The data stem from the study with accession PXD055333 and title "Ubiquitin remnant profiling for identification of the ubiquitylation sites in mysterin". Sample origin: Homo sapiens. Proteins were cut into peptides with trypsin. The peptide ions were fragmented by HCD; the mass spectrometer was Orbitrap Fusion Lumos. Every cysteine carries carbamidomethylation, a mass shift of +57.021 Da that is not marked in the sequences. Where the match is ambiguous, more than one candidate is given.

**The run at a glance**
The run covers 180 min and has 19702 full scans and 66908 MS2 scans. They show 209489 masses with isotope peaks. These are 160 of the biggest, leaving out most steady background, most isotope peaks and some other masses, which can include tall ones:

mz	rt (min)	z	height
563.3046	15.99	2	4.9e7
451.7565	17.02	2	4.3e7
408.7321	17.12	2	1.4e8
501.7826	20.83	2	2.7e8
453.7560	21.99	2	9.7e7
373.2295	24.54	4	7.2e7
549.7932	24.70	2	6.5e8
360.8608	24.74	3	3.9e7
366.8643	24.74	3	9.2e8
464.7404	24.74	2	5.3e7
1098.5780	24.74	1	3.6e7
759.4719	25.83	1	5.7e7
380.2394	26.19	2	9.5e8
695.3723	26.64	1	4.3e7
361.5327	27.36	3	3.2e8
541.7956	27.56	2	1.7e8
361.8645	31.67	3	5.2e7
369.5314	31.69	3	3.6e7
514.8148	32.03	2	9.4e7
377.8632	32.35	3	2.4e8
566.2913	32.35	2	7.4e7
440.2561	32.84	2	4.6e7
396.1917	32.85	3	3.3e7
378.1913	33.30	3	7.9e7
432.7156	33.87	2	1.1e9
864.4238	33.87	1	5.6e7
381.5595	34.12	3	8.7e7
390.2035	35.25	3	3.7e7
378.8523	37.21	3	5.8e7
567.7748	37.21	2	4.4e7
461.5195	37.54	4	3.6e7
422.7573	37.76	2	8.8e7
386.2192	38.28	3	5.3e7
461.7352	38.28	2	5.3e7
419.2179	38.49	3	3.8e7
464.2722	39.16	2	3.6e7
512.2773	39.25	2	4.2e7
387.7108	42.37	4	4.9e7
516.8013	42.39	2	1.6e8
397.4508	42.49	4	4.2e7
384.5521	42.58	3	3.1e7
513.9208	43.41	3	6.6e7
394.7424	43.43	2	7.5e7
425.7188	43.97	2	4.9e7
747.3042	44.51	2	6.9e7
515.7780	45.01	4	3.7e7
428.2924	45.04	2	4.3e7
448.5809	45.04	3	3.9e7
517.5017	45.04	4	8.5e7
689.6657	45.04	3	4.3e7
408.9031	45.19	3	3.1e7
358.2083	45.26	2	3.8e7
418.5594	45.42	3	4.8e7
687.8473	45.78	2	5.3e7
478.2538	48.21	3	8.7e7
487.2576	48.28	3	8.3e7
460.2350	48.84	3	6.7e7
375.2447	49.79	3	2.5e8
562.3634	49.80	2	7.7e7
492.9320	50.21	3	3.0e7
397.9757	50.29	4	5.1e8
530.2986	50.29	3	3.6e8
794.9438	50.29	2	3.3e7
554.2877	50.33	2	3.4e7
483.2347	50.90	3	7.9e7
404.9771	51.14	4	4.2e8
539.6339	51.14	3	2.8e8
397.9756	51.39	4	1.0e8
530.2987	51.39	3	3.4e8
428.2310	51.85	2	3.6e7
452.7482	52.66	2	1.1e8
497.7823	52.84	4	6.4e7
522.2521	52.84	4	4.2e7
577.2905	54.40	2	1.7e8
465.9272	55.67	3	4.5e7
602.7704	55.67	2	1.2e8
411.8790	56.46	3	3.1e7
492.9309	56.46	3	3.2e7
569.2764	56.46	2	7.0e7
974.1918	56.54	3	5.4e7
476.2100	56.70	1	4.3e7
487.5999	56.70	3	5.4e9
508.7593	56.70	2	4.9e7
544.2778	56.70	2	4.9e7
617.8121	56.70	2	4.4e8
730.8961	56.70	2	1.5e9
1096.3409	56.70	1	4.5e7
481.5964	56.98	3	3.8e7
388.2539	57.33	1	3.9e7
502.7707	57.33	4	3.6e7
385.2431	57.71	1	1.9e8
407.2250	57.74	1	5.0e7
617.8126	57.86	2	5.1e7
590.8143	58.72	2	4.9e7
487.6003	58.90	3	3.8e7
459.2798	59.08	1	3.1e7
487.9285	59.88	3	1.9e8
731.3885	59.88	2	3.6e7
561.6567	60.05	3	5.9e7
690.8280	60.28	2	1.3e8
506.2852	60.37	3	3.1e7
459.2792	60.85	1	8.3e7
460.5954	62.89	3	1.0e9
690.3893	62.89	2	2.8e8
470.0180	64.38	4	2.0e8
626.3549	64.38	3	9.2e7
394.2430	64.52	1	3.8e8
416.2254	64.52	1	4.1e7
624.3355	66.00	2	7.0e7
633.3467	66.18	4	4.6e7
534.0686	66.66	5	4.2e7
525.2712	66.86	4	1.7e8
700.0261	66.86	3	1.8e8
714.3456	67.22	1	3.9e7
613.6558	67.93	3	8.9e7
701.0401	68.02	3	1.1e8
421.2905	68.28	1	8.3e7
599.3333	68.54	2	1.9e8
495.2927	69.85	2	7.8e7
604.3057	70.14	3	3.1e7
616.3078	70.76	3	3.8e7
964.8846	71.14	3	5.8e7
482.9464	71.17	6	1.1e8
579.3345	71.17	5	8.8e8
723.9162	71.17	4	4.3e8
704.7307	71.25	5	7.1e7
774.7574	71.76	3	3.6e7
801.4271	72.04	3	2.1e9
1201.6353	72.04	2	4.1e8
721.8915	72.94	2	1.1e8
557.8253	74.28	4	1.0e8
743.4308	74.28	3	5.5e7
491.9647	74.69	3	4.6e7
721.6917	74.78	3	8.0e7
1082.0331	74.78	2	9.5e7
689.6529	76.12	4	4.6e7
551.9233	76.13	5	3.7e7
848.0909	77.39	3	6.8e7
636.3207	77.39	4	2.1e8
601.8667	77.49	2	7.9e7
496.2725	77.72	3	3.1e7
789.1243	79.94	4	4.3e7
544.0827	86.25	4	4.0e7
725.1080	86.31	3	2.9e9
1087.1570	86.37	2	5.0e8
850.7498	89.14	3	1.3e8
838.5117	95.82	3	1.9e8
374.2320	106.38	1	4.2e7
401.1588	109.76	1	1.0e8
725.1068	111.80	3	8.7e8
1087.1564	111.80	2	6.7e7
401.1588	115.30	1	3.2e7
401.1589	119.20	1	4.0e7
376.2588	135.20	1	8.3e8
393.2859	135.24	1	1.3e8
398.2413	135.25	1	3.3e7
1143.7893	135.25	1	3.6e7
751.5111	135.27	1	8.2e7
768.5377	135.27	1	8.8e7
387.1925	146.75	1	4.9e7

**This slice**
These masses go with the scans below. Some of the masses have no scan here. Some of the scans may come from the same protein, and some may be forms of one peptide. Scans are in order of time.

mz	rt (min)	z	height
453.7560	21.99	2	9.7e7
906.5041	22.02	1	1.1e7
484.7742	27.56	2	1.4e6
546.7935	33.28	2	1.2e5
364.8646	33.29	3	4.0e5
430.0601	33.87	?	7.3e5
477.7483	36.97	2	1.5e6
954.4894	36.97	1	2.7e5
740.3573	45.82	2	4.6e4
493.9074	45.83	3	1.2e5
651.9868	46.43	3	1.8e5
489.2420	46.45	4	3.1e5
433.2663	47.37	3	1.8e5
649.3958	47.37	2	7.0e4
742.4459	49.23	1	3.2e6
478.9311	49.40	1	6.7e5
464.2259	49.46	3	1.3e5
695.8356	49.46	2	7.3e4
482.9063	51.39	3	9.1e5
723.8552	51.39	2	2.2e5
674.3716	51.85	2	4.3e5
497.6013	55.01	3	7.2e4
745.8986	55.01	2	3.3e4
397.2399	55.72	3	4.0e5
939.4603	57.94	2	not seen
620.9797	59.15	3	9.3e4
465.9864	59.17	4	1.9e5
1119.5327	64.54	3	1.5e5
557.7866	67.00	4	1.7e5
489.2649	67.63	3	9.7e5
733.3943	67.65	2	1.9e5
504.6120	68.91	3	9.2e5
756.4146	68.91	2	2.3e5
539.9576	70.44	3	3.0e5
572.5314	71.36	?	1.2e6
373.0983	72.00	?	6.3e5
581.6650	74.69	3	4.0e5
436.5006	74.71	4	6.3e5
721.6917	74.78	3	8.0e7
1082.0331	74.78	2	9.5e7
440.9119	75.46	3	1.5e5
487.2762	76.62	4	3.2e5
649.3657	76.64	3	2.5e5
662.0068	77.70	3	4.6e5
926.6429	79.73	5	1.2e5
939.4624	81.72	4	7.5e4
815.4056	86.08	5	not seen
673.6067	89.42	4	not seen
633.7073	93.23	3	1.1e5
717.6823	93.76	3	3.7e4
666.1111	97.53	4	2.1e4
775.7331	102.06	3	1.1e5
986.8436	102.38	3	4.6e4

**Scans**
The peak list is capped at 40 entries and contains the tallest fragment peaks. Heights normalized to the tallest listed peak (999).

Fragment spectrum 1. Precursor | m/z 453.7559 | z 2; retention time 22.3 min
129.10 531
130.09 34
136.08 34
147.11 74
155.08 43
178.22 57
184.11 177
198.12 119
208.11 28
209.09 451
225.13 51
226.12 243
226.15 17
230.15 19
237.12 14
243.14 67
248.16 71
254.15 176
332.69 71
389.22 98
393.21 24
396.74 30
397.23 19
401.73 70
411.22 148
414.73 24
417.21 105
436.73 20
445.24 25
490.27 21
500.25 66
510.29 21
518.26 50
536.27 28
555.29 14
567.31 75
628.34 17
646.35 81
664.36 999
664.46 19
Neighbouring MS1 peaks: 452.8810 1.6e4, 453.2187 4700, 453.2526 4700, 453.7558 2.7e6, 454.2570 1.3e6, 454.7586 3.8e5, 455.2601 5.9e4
Fragment annotation:
mz,ion
147.11,y1 +K
248.16,y2 +T
411.22,y3 +Y
510.29,y4 +V
567.31,y5 +G
664.36,y6 +P
332.69,y6^2+
396.74,y7^2+ +K
243.14,b2 +NK
129.10,y1-H2O
130.09,y1-NH3
230.15,y2-H2O
393.21,y3-H2O
646.35,y6-H2O
225.13,b2-H2O
226.12,b2-NH3
445.24,parent-NH3^2+
155.08,int(PG)
226.15,int(KP)
254.15,int(PGV)
417.21,int(PGVY)
518.26,int(PGVYT)
136.08,immonium Y
Peptide: NKPGVYTK (confidence 90%)
From: Serine protease 1 (PRSS1, P00760, Bos taurus) (or a close relative), a common contaminant

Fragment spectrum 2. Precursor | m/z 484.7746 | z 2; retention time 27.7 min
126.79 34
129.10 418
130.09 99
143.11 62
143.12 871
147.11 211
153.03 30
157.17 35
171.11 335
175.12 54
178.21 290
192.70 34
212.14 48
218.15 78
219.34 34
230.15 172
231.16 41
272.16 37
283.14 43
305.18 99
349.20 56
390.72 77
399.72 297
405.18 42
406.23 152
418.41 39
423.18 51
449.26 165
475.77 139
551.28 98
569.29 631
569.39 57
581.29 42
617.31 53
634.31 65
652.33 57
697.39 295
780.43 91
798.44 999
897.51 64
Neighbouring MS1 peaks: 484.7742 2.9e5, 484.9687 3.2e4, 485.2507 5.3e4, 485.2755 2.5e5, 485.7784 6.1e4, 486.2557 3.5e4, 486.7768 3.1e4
Fragment annotation:
mz,ion
147.11,y1 +K
218.15,y2 +A
305.18,y3 +S
406.23,y4 +T
569.29,y5 +Y
697.39,y6 +K
349.20,y6^2+
798.44,y7 +T
399.72,y7^2+
897.51,y8 +V
449.26,y8^2+
171.11,b2 +AV
272.16,b3 +T
129.10,y1-H2O
130.09,y1-NH3
551.28,y5-H2O
780.43,y7-H2O
390.72,y7-H2O^2+
143.12,a2
475.77,parent-H2O^2+
212.14,int(TK-H2O)
230.15,int(TK)
Peptide: AVTKYTSAK (confidence 99%)
From: Histone H2B type 1-J (H2BC11, P06899) (or a close relative)

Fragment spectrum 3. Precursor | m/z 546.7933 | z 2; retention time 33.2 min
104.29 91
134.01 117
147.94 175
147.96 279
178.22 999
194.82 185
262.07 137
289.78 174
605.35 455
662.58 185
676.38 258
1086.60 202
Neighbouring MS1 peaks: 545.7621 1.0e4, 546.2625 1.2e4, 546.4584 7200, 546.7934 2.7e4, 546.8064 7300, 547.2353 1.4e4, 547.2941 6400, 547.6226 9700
Fragment annotation:
mz,ion
605.35,y5
676.38,y6 +A
Peptide: SSK(gg)APAYVR (confidence 90%)
From: Telomere length regulation protein TEL2 homolog (TELO2, Q9Y4R8)

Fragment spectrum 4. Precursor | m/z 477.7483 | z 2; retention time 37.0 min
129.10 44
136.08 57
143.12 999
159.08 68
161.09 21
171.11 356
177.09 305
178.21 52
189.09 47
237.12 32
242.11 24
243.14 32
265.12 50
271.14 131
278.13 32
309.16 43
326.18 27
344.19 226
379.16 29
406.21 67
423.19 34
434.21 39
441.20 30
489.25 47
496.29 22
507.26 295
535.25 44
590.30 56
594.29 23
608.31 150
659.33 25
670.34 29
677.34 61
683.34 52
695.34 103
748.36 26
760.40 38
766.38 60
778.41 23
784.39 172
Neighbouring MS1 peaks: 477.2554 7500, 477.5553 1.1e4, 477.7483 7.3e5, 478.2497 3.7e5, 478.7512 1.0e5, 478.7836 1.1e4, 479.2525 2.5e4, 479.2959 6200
Against scan 2, the neutral mass is about 14.05 Da lighter. Shared peaks include that scan's b2. Shifted by that mass: scan 2's y6 to 683.34 (y5 here), y7 to 784.39 (y6 here).
Fragment annotation:
mz,ion
177.09,y2 +SA
278.13,y3 +T
441.20,y4 +Y
683.34,y5 +K(gg)
784.39,y6 +T
171.11,b2 +AV
778.41,b6
159.08,y2-H2O
423.19,y4-H2O
766.38,y6-H2O
496.29,b4-H2O
760.40,b6-H2O
143.12,a2
161.09,int(TS-CO)
189.09,int(TS)
237.12,int(YT-CO)
265.12,int(YT)
326.18,int(TK(gg)-H2O)
344.19,int(TK(gg))
406.21,int(K(gg)Y)
489.25,int(TK(gg)Y-H2O)
507.26,int(TK(gg)Y)
594.29,int(K(gg)YTS)
608.31,int(TK(gg)YT)
136.08,immonium Y
Peptide: AVTK(gg)YTSA (confidence 99%)
From: Histone H2B type 1-J (H2BC11, P06899) (or a close relative)

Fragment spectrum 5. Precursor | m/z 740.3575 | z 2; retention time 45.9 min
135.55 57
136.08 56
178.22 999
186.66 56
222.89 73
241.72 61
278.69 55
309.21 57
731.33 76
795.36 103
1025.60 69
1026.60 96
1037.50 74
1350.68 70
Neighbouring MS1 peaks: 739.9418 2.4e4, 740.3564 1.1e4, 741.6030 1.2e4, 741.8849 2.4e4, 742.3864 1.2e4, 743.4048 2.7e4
Fragment annotation:
mz,ion
795.36,y6
1037.50,y7 +K(gg)
1350.68,y10 +EAI
Peptide: EEAIK(gg)FSEEQR (confidence 90%)
From: X-ray repair cross-complementing protein 5 (XRCC5, P13010)

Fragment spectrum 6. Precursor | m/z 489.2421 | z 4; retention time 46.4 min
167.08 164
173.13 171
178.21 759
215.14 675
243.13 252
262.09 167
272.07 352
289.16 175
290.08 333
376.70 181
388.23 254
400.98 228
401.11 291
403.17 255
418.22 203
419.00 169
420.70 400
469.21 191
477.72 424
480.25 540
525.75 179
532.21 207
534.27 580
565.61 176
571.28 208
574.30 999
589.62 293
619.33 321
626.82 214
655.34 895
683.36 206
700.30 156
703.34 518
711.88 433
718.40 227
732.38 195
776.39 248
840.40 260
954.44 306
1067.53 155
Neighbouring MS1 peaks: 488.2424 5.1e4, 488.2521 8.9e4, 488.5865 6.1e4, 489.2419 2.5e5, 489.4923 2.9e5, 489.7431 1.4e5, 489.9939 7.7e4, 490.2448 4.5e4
Fragment annotation:
mz,ion
289.16,y2 +NR
388.23,y3 +V
574.30,y5 +GE
703.34,y6 +E
840.40,y7 +H
420.70,y7^2+
954.44,y8 +N
477.72,y8^2+
1067.53,y9 +I
534.27,y9^2+
655.34,y10^2+ +K(gg)
711.88,y11^2+ +I
776.39,y12^2+ +E
571.28,y13^3+ +C
243.13,b2 +IE
403.17,b3 +C
532.21,b4 +E
469.21,y8-NH3^2+
525.75,y9-NH3^2+
215.14,a2
262.09,int(EC-CO)
272.07,int(EC-H2O)
290.08,int(EC)
Peptide: IECEIK(gg)INHEGEVNR (confidence 99%)
From: Histone-binding protein RBBP7 (RBBP7, Q16576)

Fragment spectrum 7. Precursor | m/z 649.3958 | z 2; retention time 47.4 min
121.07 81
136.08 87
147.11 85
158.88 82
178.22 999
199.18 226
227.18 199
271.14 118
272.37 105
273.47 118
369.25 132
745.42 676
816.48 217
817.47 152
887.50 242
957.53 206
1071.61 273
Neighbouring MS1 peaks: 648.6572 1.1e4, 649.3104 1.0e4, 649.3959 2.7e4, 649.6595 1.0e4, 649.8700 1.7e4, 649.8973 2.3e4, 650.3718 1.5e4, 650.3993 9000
Fragment annotation:
mz,ion
147.11,y1 +K
745.42,y6
887.50,y8 +AA
1071.61,y10 +LA
227.18,b2 +IL
199.18,a2
369.25,int(LLAA)
Peptide: ILLAAAPTSK(gg)AK (confidence 90%)
From: Striatin-interacting protein 1 (STRIP1, Q5VSL9) (or a close relative)

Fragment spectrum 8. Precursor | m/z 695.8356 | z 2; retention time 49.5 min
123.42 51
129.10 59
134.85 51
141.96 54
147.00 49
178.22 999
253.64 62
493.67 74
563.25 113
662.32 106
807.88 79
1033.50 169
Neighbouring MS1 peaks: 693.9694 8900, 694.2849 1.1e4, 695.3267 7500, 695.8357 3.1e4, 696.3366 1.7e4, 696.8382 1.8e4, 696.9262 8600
Fragment annotation:
mz,ion
563.25,y4
662.32,y5 +V
1033.50,y8 +EEI
Peptide: DK(gg)EEIVICDR (confidence 90%)
From: Ubiquilin-4 (UBQLN4, Q9NRR5)

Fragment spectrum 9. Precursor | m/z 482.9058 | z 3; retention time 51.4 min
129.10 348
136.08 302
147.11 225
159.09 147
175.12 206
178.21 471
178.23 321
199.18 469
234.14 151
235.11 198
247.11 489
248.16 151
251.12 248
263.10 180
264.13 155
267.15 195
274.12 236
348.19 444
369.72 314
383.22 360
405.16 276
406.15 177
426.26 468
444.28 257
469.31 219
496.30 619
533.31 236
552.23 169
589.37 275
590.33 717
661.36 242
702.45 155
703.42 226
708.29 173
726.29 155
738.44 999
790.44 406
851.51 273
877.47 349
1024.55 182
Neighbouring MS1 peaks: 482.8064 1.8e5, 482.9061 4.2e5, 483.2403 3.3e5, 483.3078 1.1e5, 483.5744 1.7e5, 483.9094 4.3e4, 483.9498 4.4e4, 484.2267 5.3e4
Fragment annotation:
mz,ion
147.11,y1 +K
234.14,y2 +S
348.19,y3 +N
590.33,y4 +K(gg)
703.42,y5 +L
790.44,y6 +S
877.47,y7 +S
1024.55,y8 +F
129.10,y1-H2O
274.12,b2-H2O
405.16,b3-H2O
406.15,b3-NH3
552.23,b4-H2O
726.29,b6-H2O
264.13,a2
136.08,immonium Y
Peptide: QYMFSSLK(gg)NSK (confidence 99%)
From: X-ray repair cross-complementing protein 5 (XRCC5, P13010)

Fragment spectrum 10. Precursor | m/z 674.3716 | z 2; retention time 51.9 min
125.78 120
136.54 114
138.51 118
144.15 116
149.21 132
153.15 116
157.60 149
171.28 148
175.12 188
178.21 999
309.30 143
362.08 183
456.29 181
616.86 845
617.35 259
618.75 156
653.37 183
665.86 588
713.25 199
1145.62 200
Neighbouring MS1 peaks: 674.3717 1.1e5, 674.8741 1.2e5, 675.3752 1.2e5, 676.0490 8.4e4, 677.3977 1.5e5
Fragment annotation: no ion series assigned
Peptide: unknown

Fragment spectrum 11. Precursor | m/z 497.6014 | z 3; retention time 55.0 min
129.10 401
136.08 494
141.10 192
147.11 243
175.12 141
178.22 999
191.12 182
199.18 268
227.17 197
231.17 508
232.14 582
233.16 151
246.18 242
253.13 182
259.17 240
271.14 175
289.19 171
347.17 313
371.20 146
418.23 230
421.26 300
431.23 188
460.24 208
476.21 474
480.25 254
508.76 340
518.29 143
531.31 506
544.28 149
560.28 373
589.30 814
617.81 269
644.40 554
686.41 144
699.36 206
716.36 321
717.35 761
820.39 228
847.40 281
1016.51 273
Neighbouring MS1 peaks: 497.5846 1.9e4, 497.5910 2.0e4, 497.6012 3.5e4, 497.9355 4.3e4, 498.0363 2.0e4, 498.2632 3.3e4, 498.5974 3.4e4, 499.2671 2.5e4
Fragment annotation:
mz,ion
147.11,y1 +K
289.19,y3 +AA
418.23,y4 +E
531.31,y5 +I
644.40,y6 +L
716.36,b6
847.40,b7 +M
129.10,y1-H2O
Peptide: LK(gg)DGSTMLIEAAK (confidence 99%)
From: Ankyrin repeat and KH domain-containing protein 1 (ANKHD1, Q8IWZ3) (or a close relative)

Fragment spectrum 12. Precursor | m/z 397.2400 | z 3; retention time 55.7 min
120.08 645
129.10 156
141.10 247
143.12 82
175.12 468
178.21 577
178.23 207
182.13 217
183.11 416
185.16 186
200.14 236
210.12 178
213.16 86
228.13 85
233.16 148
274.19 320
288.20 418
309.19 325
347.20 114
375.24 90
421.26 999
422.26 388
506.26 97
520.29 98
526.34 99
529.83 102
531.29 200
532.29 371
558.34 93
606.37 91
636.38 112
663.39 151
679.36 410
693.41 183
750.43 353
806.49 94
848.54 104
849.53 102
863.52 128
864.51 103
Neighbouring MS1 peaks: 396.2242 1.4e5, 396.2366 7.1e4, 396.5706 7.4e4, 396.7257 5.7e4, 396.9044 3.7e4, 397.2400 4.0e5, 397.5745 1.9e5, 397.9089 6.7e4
Fragment annotation:
mz,ion
175.12,y1 +R
274.19,y2 +V
421.26,y3 +F
663.39,y4 +K(gg)
750.43,y5 +S
863.52,y6 +L
228.13,b2 +QV
210.12,b2-H2O
309.19,b3-H2O
200.14,a2
185.16,int(VL-CO)
213.16,int(VL)
120.08,immonium F
Peptide: QVVLSK(gg)FVR (confidence 99%)
From: Nuclear pore complex protein Nup205 (NUP205, Q92621)

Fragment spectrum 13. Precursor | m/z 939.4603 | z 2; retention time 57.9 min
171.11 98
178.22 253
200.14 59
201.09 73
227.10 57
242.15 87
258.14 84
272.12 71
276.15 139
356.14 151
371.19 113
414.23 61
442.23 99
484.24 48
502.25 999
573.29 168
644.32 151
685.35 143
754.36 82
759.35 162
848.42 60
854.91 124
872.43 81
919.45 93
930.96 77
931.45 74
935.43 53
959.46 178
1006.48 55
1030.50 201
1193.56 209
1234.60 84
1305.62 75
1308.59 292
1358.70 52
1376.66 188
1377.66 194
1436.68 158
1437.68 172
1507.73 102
Fragment annotation:
mz,ion
276.15,y2 +EK
1193.56,y9
1308.59,y10 +D
1436.68,y11 +Q
685.35,b5
258.14,y2-H2O
930.96,parent-NH3^2+
1437.68,y11 isotope
Peptide: RERQDRVFQEEEEK (confidence 50%)
From: Trichohyalin (TCHH, Q07283), if the peptide is right

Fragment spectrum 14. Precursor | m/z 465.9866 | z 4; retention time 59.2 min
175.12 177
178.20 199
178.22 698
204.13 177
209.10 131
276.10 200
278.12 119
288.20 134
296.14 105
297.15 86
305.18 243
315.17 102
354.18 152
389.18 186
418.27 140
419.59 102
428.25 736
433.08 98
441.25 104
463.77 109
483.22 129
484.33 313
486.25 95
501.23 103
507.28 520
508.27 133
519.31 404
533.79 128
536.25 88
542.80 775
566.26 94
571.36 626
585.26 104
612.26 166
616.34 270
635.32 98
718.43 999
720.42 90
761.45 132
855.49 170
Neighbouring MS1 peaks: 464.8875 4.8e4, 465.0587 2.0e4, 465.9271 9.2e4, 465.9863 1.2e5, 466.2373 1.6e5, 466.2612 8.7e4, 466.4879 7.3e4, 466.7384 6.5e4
Fragment annotation:
mz,ion
175.12,y1 +R
288.20,y2 +L
484.33,y4 +PV
571.36,y5 +S
718.43,y6 +F
855.49,y7 +H
428.25,y7^2+
463.77,y8^2+ +A
507.28,y9^2+ +S
542.80,y10^2+ +A
616.34,y11^2+ +F
501.23,b3 +EK(gg)E
533.79,y10-H2O^2+
354.18,b2-H2O
483.22,b3-H2O
612.26,b4-H2O
209.10,int(AH)
278.12,int(SAH-H2O)
296.14,int(SAH)
Peptide: EK(gg)EEFASAHFSPVLR (confidence 99%)
From: Telomere length regulation protein TEL2 homolog (TELO2, Q9Y4R8)

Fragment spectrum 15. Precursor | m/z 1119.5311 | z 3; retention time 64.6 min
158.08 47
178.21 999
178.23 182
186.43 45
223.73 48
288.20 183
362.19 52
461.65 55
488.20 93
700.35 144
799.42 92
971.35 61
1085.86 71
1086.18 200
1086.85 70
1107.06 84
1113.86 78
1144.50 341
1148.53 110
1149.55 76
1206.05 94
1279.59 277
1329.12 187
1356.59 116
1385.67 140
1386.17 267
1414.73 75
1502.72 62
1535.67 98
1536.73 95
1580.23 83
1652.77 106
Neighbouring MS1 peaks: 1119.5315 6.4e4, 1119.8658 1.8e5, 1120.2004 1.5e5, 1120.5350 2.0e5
Fragment annotation:
mz,ion
288.20,y2 +LR
1144.50,y10
1356.59,y12 +PD
1652.77,y15 +PAK
1148.53,y19^2+
1206.05,y20^2+ +D
1279.59,y21^2+ +F
1329.12,y22^2+ +V
1385.67,y23^2+ +L
488.20,b5
700.35,b7 +VL
799.42,b8 +V
1107.06,b19^2+
1113.86,parent-NH3^3+
1386.17,y23^2+ isotope
Peptide: TPSSDVLVFDYTK(gg)HPAKPDPSGECNPDLR (confidence 80%); or TPSSDVLVFDYTKHPAK(gg)PDPSGECNPDLR (confidence 5%)
From: Histone-binding protein RBBP7 (RBBP7, Q16576)

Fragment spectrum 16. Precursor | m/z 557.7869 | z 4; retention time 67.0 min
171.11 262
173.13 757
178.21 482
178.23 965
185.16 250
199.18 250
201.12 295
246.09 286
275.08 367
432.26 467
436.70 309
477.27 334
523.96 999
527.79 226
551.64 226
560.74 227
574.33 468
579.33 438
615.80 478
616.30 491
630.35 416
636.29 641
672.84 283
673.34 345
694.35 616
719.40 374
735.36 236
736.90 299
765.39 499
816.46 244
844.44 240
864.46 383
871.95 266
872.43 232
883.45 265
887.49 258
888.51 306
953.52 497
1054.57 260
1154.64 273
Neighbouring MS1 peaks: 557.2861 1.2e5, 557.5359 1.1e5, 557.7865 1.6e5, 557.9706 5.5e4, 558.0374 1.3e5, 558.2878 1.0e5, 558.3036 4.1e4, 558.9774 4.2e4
Fragment annotation:
mz,ion
432.26,y4
579.33,y5 +F
694.35,y6 +D
765.39,y7 +A
864.46,y8 +V
275.08,b2 +NC
Peptide: NCLVGENHVVK(gg)VADFGLSR (confidence 90%)
From: Tyrosine-protein kinase ABL2 (ABL2, P42684)

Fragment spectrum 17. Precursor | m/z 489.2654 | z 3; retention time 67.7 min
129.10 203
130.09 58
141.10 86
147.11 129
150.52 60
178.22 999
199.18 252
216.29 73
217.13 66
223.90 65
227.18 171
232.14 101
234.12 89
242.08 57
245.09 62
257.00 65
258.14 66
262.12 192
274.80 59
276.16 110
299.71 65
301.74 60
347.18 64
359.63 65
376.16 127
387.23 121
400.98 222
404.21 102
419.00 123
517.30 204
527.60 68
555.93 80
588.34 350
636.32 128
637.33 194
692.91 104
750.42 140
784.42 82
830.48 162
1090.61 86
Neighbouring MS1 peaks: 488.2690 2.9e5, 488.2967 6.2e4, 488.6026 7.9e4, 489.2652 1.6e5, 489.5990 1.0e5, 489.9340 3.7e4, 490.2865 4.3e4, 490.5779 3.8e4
Fragment annotation:
mz,ion
147.11,y1 +K
276.16,y2 +E
404.21,y3 +Q
517.30,y4 +L
588.34,y5 +A
830.48,y6 +K(gg)
262.12,b2 +FN
376.16,b3 +N
636.32,b5 +FL
129.10,y1-H2O
130.09,y1-NH3
258.14,y2-H2O
245.09,b2-NH3
234.12,a2
Peptide: FNNFLK(gg)ALQEK (confidence 99%)
From: X-ray repair cross-complementing protein 5 (XRCC5, P13010)

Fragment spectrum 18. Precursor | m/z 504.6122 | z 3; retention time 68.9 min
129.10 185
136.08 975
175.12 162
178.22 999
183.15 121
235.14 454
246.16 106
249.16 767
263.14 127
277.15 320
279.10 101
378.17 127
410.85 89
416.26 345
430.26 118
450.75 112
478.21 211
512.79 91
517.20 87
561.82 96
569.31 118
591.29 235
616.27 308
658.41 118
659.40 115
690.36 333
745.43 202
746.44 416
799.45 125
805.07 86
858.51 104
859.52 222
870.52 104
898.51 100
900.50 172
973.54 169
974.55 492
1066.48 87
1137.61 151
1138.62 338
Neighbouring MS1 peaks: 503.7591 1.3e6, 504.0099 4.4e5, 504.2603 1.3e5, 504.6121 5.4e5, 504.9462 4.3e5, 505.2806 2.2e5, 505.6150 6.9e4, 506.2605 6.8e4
Fragment annotation:
mz,ion
175.12,y1 +R
246.16,y2 +A
416.26,y4 +GL
745.43,y6 +SK(gg)
973.54,y8 +DL
277.15,b2 +LY
249.16,a2
378.17,int(VYD)
136.08,immonium Y
Peptide: LYVYDLSK(gg)GLAR (confidence 99%)
From: Desumoylating isopeptidase 1 (DESI1, Q6ICB0)

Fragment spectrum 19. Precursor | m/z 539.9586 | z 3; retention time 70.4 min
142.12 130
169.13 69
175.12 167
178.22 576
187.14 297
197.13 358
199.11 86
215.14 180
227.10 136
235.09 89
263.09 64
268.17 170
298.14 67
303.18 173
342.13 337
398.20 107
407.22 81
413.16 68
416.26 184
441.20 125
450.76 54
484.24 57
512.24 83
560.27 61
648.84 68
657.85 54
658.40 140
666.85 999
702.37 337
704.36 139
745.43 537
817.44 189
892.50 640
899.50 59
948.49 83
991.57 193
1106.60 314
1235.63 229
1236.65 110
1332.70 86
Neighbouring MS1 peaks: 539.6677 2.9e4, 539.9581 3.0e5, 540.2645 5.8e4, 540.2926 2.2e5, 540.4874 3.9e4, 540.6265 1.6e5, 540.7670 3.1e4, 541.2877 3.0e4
Fragment annotation:
mz,ion
175.12,y1 +R
303.18,y2 +Q
416.26,y3 +L
658.40,y4 +K(gg)
745.43,y5 +S
892.50,y6 +F
991.57,y7 +V
1106.60,y8 +D
1235.63,y9 +E
1332.70,y10 +P
666.85,y10^2+
702.37,y11^2+ +A
215.14,b2 +LT
657.85,y10-H2O^2+
197.13,b2-H2O
268.17,b3-H2O
187.14,a2
199.11,int(PE-CO)
227.10,int(PE)
298.14,int(APE)
342.13,int(PED)
441.20,int(PEDV)
Peptide: LTAPEDVFSK(gg)LQR (confidence 99%)
From: Nuclear pore complex protein Nup205 (NUP205, Q92621)

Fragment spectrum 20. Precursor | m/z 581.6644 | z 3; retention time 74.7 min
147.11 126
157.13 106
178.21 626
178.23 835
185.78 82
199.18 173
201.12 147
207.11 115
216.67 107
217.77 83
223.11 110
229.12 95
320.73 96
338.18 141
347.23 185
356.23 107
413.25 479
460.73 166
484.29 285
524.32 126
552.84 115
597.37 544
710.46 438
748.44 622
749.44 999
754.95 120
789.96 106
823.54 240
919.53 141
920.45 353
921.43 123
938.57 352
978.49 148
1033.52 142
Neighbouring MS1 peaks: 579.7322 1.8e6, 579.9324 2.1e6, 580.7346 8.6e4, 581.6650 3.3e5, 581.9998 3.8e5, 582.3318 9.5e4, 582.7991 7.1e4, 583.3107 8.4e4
Fragment annotation:
mz,ion
147.11,y1 +K
347.23,y3 +SL
484.29,y4 +H
597.37,y5 +I
710.46,y6 +I
823.54,y7 +I
938.57,y8 +D
754.95,y12^2+
920.45,b7
460.73,b7^2+
1033.52,b8 +I
789.96,y13-NH3^2+
207.11,a2
338.18,int(IHS)
Peptide: FSK(gg)SQLDIIIHSLK (confidence 99%)
From: X-ray repair cross-complementing protein 5 (XRCC5, P13010)

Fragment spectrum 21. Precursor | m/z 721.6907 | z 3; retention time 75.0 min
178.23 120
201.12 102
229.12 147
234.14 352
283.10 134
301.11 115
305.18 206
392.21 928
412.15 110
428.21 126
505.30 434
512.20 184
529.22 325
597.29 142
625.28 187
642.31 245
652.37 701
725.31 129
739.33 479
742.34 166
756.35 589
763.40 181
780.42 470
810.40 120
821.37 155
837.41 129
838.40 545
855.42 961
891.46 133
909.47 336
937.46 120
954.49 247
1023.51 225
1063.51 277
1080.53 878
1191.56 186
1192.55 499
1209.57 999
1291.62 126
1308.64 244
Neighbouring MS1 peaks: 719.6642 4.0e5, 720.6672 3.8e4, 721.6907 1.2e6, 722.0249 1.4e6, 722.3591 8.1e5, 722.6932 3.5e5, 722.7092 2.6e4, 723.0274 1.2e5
Fragment annotation:
mz,ion
234.14,y2 +SK
305.18,y3 +A
392.21,y4 +S
505.30,y5 +I
652.37,y6 +F
780.42,y7 +Q
909.47,y8 +E
1023.51,y9 +N
1080.53,y10 +G
1209.57,y11 +E
1308.64,y12 +V
529.22,b5
642.31,b6 +I
756.35,b7 +N
855.42,b8 +V
954.49,b9 +V
763.40,y7-NH3
891.46,y8-H2O
1063.51,y10-NH3
1191.56,y11-H2O
1192.55,y11-NH3
1291.62,y12-NH3
512.20,b5-NH3
625.28,b6-NH3
739.33,b7-NH3
837.41,b8-H2O
838.40,b8-NH3
937.46,b9-NH3
201.12,int(IS)
229.12,int(VE)
283.10,int(EGN-H2O)
301.11,int(EGN)
Peptide: LGEDNINVVEGNEQFISASK (confidence 99%)
From: Serine protease 1 (PRSS1, P00760, Bos taurus), a common contaminant

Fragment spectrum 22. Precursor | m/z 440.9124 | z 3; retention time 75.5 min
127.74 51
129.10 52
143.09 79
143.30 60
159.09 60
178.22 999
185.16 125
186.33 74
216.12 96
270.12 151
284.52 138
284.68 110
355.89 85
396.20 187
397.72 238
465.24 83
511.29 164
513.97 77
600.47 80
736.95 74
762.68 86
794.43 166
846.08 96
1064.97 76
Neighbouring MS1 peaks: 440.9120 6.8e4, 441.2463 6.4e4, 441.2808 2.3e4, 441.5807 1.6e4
Fragment annotation:
mz,ion
511.29,y4
794.43,y6 +PW
397.72,y6^2+
129.10,y1-H2O
396.20,b3-H2O
465.24,b7-H2O^2+
159.09,immonium W
Peptide: QWVIPWHLNK (confidence 60%)
From: Large ribosomal subunit protein uL29m (MRPL47, Q9HD33), if the peptide is right

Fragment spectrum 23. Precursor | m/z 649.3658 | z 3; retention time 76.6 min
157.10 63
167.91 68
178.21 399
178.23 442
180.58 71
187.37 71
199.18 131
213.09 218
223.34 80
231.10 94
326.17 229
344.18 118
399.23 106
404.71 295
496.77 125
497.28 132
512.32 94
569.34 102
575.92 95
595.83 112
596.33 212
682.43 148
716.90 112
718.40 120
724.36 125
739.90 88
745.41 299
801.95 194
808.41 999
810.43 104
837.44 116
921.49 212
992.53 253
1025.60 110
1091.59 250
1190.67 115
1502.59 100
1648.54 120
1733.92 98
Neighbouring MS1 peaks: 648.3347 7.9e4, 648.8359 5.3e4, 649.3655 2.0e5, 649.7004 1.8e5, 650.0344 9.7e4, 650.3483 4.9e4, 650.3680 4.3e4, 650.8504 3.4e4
Fragment annotation:
mz,ion
596.33,y5
808.41,y7 +PD
404.71,y7^2+
921.49,y8 +L
992.53,y9 +A
496.77,y9^2+
1091.59,y10 +V
1190.67,y11 +V
595.83,y11^2+
716.90,y12^2+ +K(gg)
745.41,y13^2+ +G
801.95,y14^2+ +L
231.10,b2 +ET
344.18,b3 +L
1025.60,b9
213.09,b2-H2O
326.17,b3-H2O
399.23,int(GK(gg)V)
Peptide: ETLLGK(gg)VVALPDHLGNR (confidence 99%)
From: Telomere length regulation protein TEL2 homolog (TELO2, Q9Y4R8)

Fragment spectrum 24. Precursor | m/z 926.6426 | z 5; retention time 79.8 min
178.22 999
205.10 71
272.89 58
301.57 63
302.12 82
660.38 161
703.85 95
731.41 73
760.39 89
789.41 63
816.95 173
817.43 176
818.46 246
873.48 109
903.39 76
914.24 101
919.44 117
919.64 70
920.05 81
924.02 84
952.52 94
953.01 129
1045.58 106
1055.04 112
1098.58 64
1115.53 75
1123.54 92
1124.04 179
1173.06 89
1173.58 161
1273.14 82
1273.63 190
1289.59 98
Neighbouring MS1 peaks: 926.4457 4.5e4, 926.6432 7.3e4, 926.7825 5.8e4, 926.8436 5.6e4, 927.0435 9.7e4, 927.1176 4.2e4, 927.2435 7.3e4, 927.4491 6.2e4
Fragment annotation: no ion series assigned
Peptide: none found

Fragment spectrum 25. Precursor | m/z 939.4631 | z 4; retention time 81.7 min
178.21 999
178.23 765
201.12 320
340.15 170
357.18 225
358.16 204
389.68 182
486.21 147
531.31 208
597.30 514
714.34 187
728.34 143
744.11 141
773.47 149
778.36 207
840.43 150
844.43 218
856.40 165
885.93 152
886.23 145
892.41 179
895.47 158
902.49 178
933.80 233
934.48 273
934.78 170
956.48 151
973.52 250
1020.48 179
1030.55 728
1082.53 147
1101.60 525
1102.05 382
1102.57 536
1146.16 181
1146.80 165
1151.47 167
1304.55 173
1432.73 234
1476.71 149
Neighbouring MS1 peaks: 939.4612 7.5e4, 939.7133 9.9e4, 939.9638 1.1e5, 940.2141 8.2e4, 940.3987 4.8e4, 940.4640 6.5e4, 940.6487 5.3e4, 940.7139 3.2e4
Fragment annotation: no ion series assigned
Peptide: not identified

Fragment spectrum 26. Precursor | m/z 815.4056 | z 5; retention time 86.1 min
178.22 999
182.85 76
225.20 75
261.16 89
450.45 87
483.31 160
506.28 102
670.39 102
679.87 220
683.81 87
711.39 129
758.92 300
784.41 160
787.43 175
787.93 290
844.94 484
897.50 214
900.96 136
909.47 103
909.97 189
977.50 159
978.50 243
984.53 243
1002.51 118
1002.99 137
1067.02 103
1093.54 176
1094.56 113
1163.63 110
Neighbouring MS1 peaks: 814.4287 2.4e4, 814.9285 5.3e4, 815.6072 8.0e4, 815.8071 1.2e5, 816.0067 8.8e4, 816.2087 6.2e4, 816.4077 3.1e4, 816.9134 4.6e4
Fragment annotation:
mz,ion
758.92,y14^2+
506.28,y14^3+
787.43,y15^2+ +G
844.94,y16^2+ +D
909.47,y17^2+ +E
1002.51,y19^2+ +DA
1067.02,y20^2+ +E
483.31,b4
784.41,b6 +WD
897.50,b7 +L
984.53,b8 +S
670.39,b10^2+ +K(gg)I
900.96,y17-NH3^2+
1093.54,y21-H2O^2+
261.16,int(LF)
787.93,y15^2+ isotope
Peptide: RLNVWDLSK(gg)IGEEQSAEDAEDGPPELLFIHGGHTAK (confidence 90%)
From: Histone-binding protein RBBP7 (RBBP7, Q16576)

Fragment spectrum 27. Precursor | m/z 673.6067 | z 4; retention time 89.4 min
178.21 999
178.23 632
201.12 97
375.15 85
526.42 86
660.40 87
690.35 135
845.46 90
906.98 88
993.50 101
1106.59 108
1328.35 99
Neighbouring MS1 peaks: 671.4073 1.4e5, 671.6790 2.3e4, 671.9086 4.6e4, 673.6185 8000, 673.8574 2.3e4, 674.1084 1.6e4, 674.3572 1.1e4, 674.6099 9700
Fragment annotation:
mz,ion
660.40,y5
993.50,y8 +DSM
1106.59,y9 +I
845.46,y15^2+
690.35,b6
Peptide: KYAPTEAQLNAVDALIDSMSLAK(gg)K (confidence 55%)
From: X-ray repair cross-complementing protein 5 (XRCC5, P13010), if the peptide is right

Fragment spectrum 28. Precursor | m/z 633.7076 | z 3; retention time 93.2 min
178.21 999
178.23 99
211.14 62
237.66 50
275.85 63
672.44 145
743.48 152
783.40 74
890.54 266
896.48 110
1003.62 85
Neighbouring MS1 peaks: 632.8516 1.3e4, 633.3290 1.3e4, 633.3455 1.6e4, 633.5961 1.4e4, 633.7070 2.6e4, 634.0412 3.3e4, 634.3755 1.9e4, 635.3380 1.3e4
Fragment annotation:
mz,ion
672.44,y5
743.48,y6 +A
890.54,y7 +F
1003.62,y8 +I
783.40,b7
896.48,b8 +L
Peptide: AQQDQLVLIFAGK(gg)ILK (confidence 90%)
From: Ubiquilin-4 (UBQLN4, Q9NRR5)

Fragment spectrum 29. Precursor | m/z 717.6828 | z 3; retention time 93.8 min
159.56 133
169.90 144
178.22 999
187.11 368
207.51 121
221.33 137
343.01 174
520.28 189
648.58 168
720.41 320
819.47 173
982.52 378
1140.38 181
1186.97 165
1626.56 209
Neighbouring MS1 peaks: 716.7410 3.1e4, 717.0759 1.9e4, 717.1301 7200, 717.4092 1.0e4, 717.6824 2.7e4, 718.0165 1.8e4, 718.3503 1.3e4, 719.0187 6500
Fragment annotation:
mz,ion
520.28,y4
720.41,y6 +VT
819.47,y7 +V
982.52,y8 +Y
187.11,a2
Peptide: DVYDDGK(gg)YVYVVTELMK (confidence 90%)
From: Ribosomal protein S6 kinase alpha-3 (RPS6KA3, P51812)

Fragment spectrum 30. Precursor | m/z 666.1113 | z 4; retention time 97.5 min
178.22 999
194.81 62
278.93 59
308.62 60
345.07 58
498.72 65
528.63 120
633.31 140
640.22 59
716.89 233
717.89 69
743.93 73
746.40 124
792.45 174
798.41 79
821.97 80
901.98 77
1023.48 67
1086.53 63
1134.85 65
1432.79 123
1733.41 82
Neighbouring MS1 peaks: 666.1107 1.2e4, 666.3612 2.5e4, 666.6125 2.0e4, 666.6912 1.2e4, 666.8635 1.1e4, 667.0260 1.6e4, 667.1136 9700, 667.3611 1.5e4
Fragment annotation:
mz,ion
633.31,y5
746.40,y6 +L
1432.79,b12
716.89,b12^2+
821.97,b14^2+ +PL
901.98,b15^2+ +C
Peptide: LK(gg)DALLDHDLALPLCLLMAQQR (confidence 60%)
From: THO complex subunit 2 (THOC2, Q8NI27), if the peptide is right

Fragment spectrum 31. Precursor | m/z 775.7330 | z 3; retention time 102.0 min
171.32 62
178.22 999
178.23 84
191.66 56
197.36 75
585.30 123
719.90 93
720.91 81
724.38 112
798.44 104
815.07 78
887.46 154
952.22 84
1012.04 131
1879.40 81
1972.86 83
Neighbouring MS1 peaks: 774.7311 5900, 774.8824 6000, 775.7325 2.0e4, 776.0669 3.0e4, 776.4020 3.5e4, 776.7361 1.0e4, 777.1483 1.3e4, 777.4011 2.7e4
Fragment annotation:
mz,ion
724.38,y6
887.46,y7 +Y
719.90,y11^2+
1012.04,y16^2+
585.30,int(PPNLY)
Peptide: (ac)-MEPPNLYPVK(gg)LYVYDLSK (confidence 60%)
From: Desumoylating isopeptidase 1 (DESI1, Q6ICB0), if the peptide is right

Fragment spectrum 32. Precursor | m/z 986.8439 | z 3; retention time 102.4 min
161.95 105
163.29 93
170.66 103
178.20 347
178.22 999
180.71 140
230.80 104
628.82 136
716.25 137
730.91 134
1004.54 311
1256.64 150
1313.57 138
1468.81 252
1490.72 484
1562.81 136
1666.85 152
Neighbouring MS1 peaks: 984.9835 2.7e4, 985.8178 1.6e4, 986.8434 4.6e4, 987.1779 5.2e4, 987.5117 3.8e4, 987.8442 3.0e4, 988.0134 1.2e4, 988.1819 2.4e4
Fragment annotation:
mz,ion
1004.54,y9
1490.72,y13
1256.64,b11
628.82,b11^2+
1468.81,b13 +VL
Peptide: AK(gg)TDSINILADVLPEEMPTTVLQSMK (confidence 60%)
From: Striatin-interacting protein 1 (STRIP1, Q5VSL9), if the peptide is right

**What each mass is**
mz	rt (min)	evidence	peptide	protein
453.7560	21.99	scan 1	NKPGVYTK	PRSS1 of Bos taurus (or a close relative), a contaminant
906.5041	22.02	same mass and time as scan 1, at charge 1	NKPGVYTK	PRSS1 of Bos taurus (or a close relative), a contaminant
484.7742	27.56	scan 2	AVTKYTSAK	H2BC11 (or a close relative)
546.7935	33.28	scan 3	SSK(gg)APAYVR	TELO2
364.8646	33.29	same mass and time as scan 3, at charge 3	SSK(gg)APAYVR	TELO2
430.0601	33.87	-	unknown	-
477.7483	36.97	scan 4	AVTK(gg)YTSA	H2BC11 (or a close relative)
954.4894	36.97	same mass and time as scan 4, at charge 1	AVTK(gg)YTSA	H2BC11 (or a close relative)
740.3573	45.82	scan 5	EEAIK(gg)FSEEQR	XRCC5
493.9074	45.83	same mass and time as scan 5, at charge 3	EEAIK(gg)FSEEQR	XRCC5
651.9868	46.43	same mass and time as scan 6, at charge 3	IECEIK(gg)INHEGEVNR	RBBP7
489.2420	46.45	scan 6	IECEIK(gg)INHEGEVNR	RBBP7
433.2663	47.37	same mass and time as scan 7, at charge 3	ILLAAAPTSK(gg)AK	STRIP1 (or a close relative)
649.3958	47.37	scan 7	ILLAAAPTSK(gg)AK	STRIP1 (or a close relative)
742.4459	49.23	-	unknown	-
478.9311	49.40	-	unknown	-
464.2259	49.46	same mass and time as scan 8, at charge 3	DK(gg)EEIVICDR	UBQLN4
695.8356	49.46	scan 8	DK(gg)EEIVICDR	UBQLN4
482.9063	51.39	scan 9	QYMFSSLK(gg)NSK	XRCC5
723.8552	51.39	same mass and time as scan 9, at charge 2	QYMFSSLK(gg)NSK	XRCC5
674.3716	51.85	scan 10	unknown	-
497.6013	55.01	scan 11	LK(gg)DGSTMLIEAAK	ANKHD1 (or a close relative)
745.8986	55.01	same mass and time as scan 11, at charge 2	LK(gg)DGSTMLIEAAK	ANKHD1 (or a close relative)
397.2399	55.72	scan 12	QVVLSK(gg)FVR	NUP205
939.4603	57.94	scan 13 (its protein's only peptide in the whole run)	RERQDRVFQEEEEK (uncertain)	TCHH, if the peptide is right (rests on one peptide)
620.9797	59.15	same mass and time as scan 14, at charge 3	EK(gg)EEFASAHFSPVLR	TELO2
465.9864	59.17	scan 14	EK(gg)EEFASAHFSPVLR	TELO2
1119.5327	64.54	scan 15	TPSSDVLVFDYTK(gg)HPAKPDPSGECNPDLR (site uncertain)	RBBP7
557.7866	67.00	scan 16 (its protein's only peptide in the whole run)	NCLVGENHVVK(gg)VADFGLSR	ABL2 (rests on one peptide)
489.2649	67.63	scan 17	FNNFLK(gg)ALQEK	XRCC5
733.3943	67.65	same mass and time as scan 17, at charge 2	FNNFLK(gg)ALQEK	XRCC5
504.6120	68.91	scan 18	LYVYDLSK(gg)GLAR	DESI1
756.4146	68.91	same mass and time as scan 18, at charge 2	LYVYDLSK(gg)GLAR	DESI1
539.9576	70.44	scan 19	LTAPEDVFSK(gg)LQR	NUP205
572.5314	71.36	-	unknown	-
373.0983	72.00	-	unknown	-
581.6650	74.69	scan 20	FSK(gg)SQLDIIIHSLK	XRCC5
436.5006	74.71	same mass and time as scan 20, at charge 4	FSK(gg)SQLDIIIHSLK	XRCC5
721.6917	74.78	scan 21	LGEDNINVVEGNEQFISASK	PRSS1 of Bos taurus, a contaminant
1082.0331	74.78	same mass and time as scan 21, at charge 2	LGEDNINVVEGNEQFISASK	PRSS1 of Bos taurus, a contaminant
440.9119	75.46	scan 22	QWVIPWHLNK (uncertain)	MRPL47, if the peptide is right
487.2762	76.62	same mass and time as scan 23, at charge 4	ETLLGK(gg)VVALPDHLGNR	TELO2
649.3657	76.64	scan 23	ETLLGK(gg)VVALPDHLGNR	TELO2
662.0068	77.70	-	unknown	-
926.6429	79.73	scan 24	unknown	-
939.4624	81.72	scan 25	unknown	-
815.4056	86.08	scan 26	RLNVWDLSK(gg)IGEEQSAEDAEDGPPELLFIHGGHTAK	RBBP7
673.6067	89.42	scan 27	KYAPTEAQLNAVDALIDSMSLAK(gg)K (uncertain)	XRCC5, if the peptide is right
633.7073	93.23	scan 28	AQQDQLVLIFAGK(gg)ILK	UBQLN4
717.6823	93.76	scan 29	DVYDDGK(gg)YVYVVTELMK	RPS6KA3
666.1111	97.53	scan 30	LK(gg)DALLDHDLALPLCLLMAQQR (uncertain)	THOC2, if the peptide is right
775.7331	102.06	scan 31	(ac)-MEPPNLYPVK(gg)LYVYDLSK (uncertain)	DESI1, if the peptide is right
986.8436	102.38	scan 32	AK(gg)TDSINILADVLPEEMPTTVLQSMK (uncertain)	STRIP1, if the peptide is right

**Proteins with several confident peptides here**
- Scans 1 and 21: 2 peptides of Serine protease 1 (PRSS1, P00760, Bos taurus), a common contaminant. These scans cover residues 73-92 and 224-231 of its 246 residues. 1 of the peptides could also come from a close relative.
- Scans 2 and 4: 2 peptides of Histone H2B type 1-J (H2BC11, P06899). These scans cover residues 118-126 of its 126 residues. Each could also come from a close relative.
- Scans 3, 14 and 23: 3 peptides of Telomere length regulation protein TEL2 homolog (TELO2, Q9Y4R8). These scans cover residues 50-64, 154-170 and 508-516 of its 837 residues.
- Scans 5, 9, 17 and 20: 4 peptides of X-ray repair cross-complementing protein 5 (XRCC5, P13010). These scans cover residues 142-155, 432-442 and 644-665 of its 732 residues. Scan 27 may belong here too.
- Scans 6, 15 and 26: 3 peptides of Histone-binding protein RBBP7 (RBBP7, Q16576). These scans cover residues 114-128, 143-171 and 340-375 of its 425 residues.
- Scans 8 and 28: 2 peptides of Ubiquilin-4 (UBQLN4, Q9NRR5). These scans cover residues 22-31 and 47-62 of its 601 residues.
- Scans 12 and 19: 2 peptides of Nuclear pore complex protein Nup205 (NUP205, Q92621). These scans cover residues 491-499 and 1452-1464 of its 2012 residues.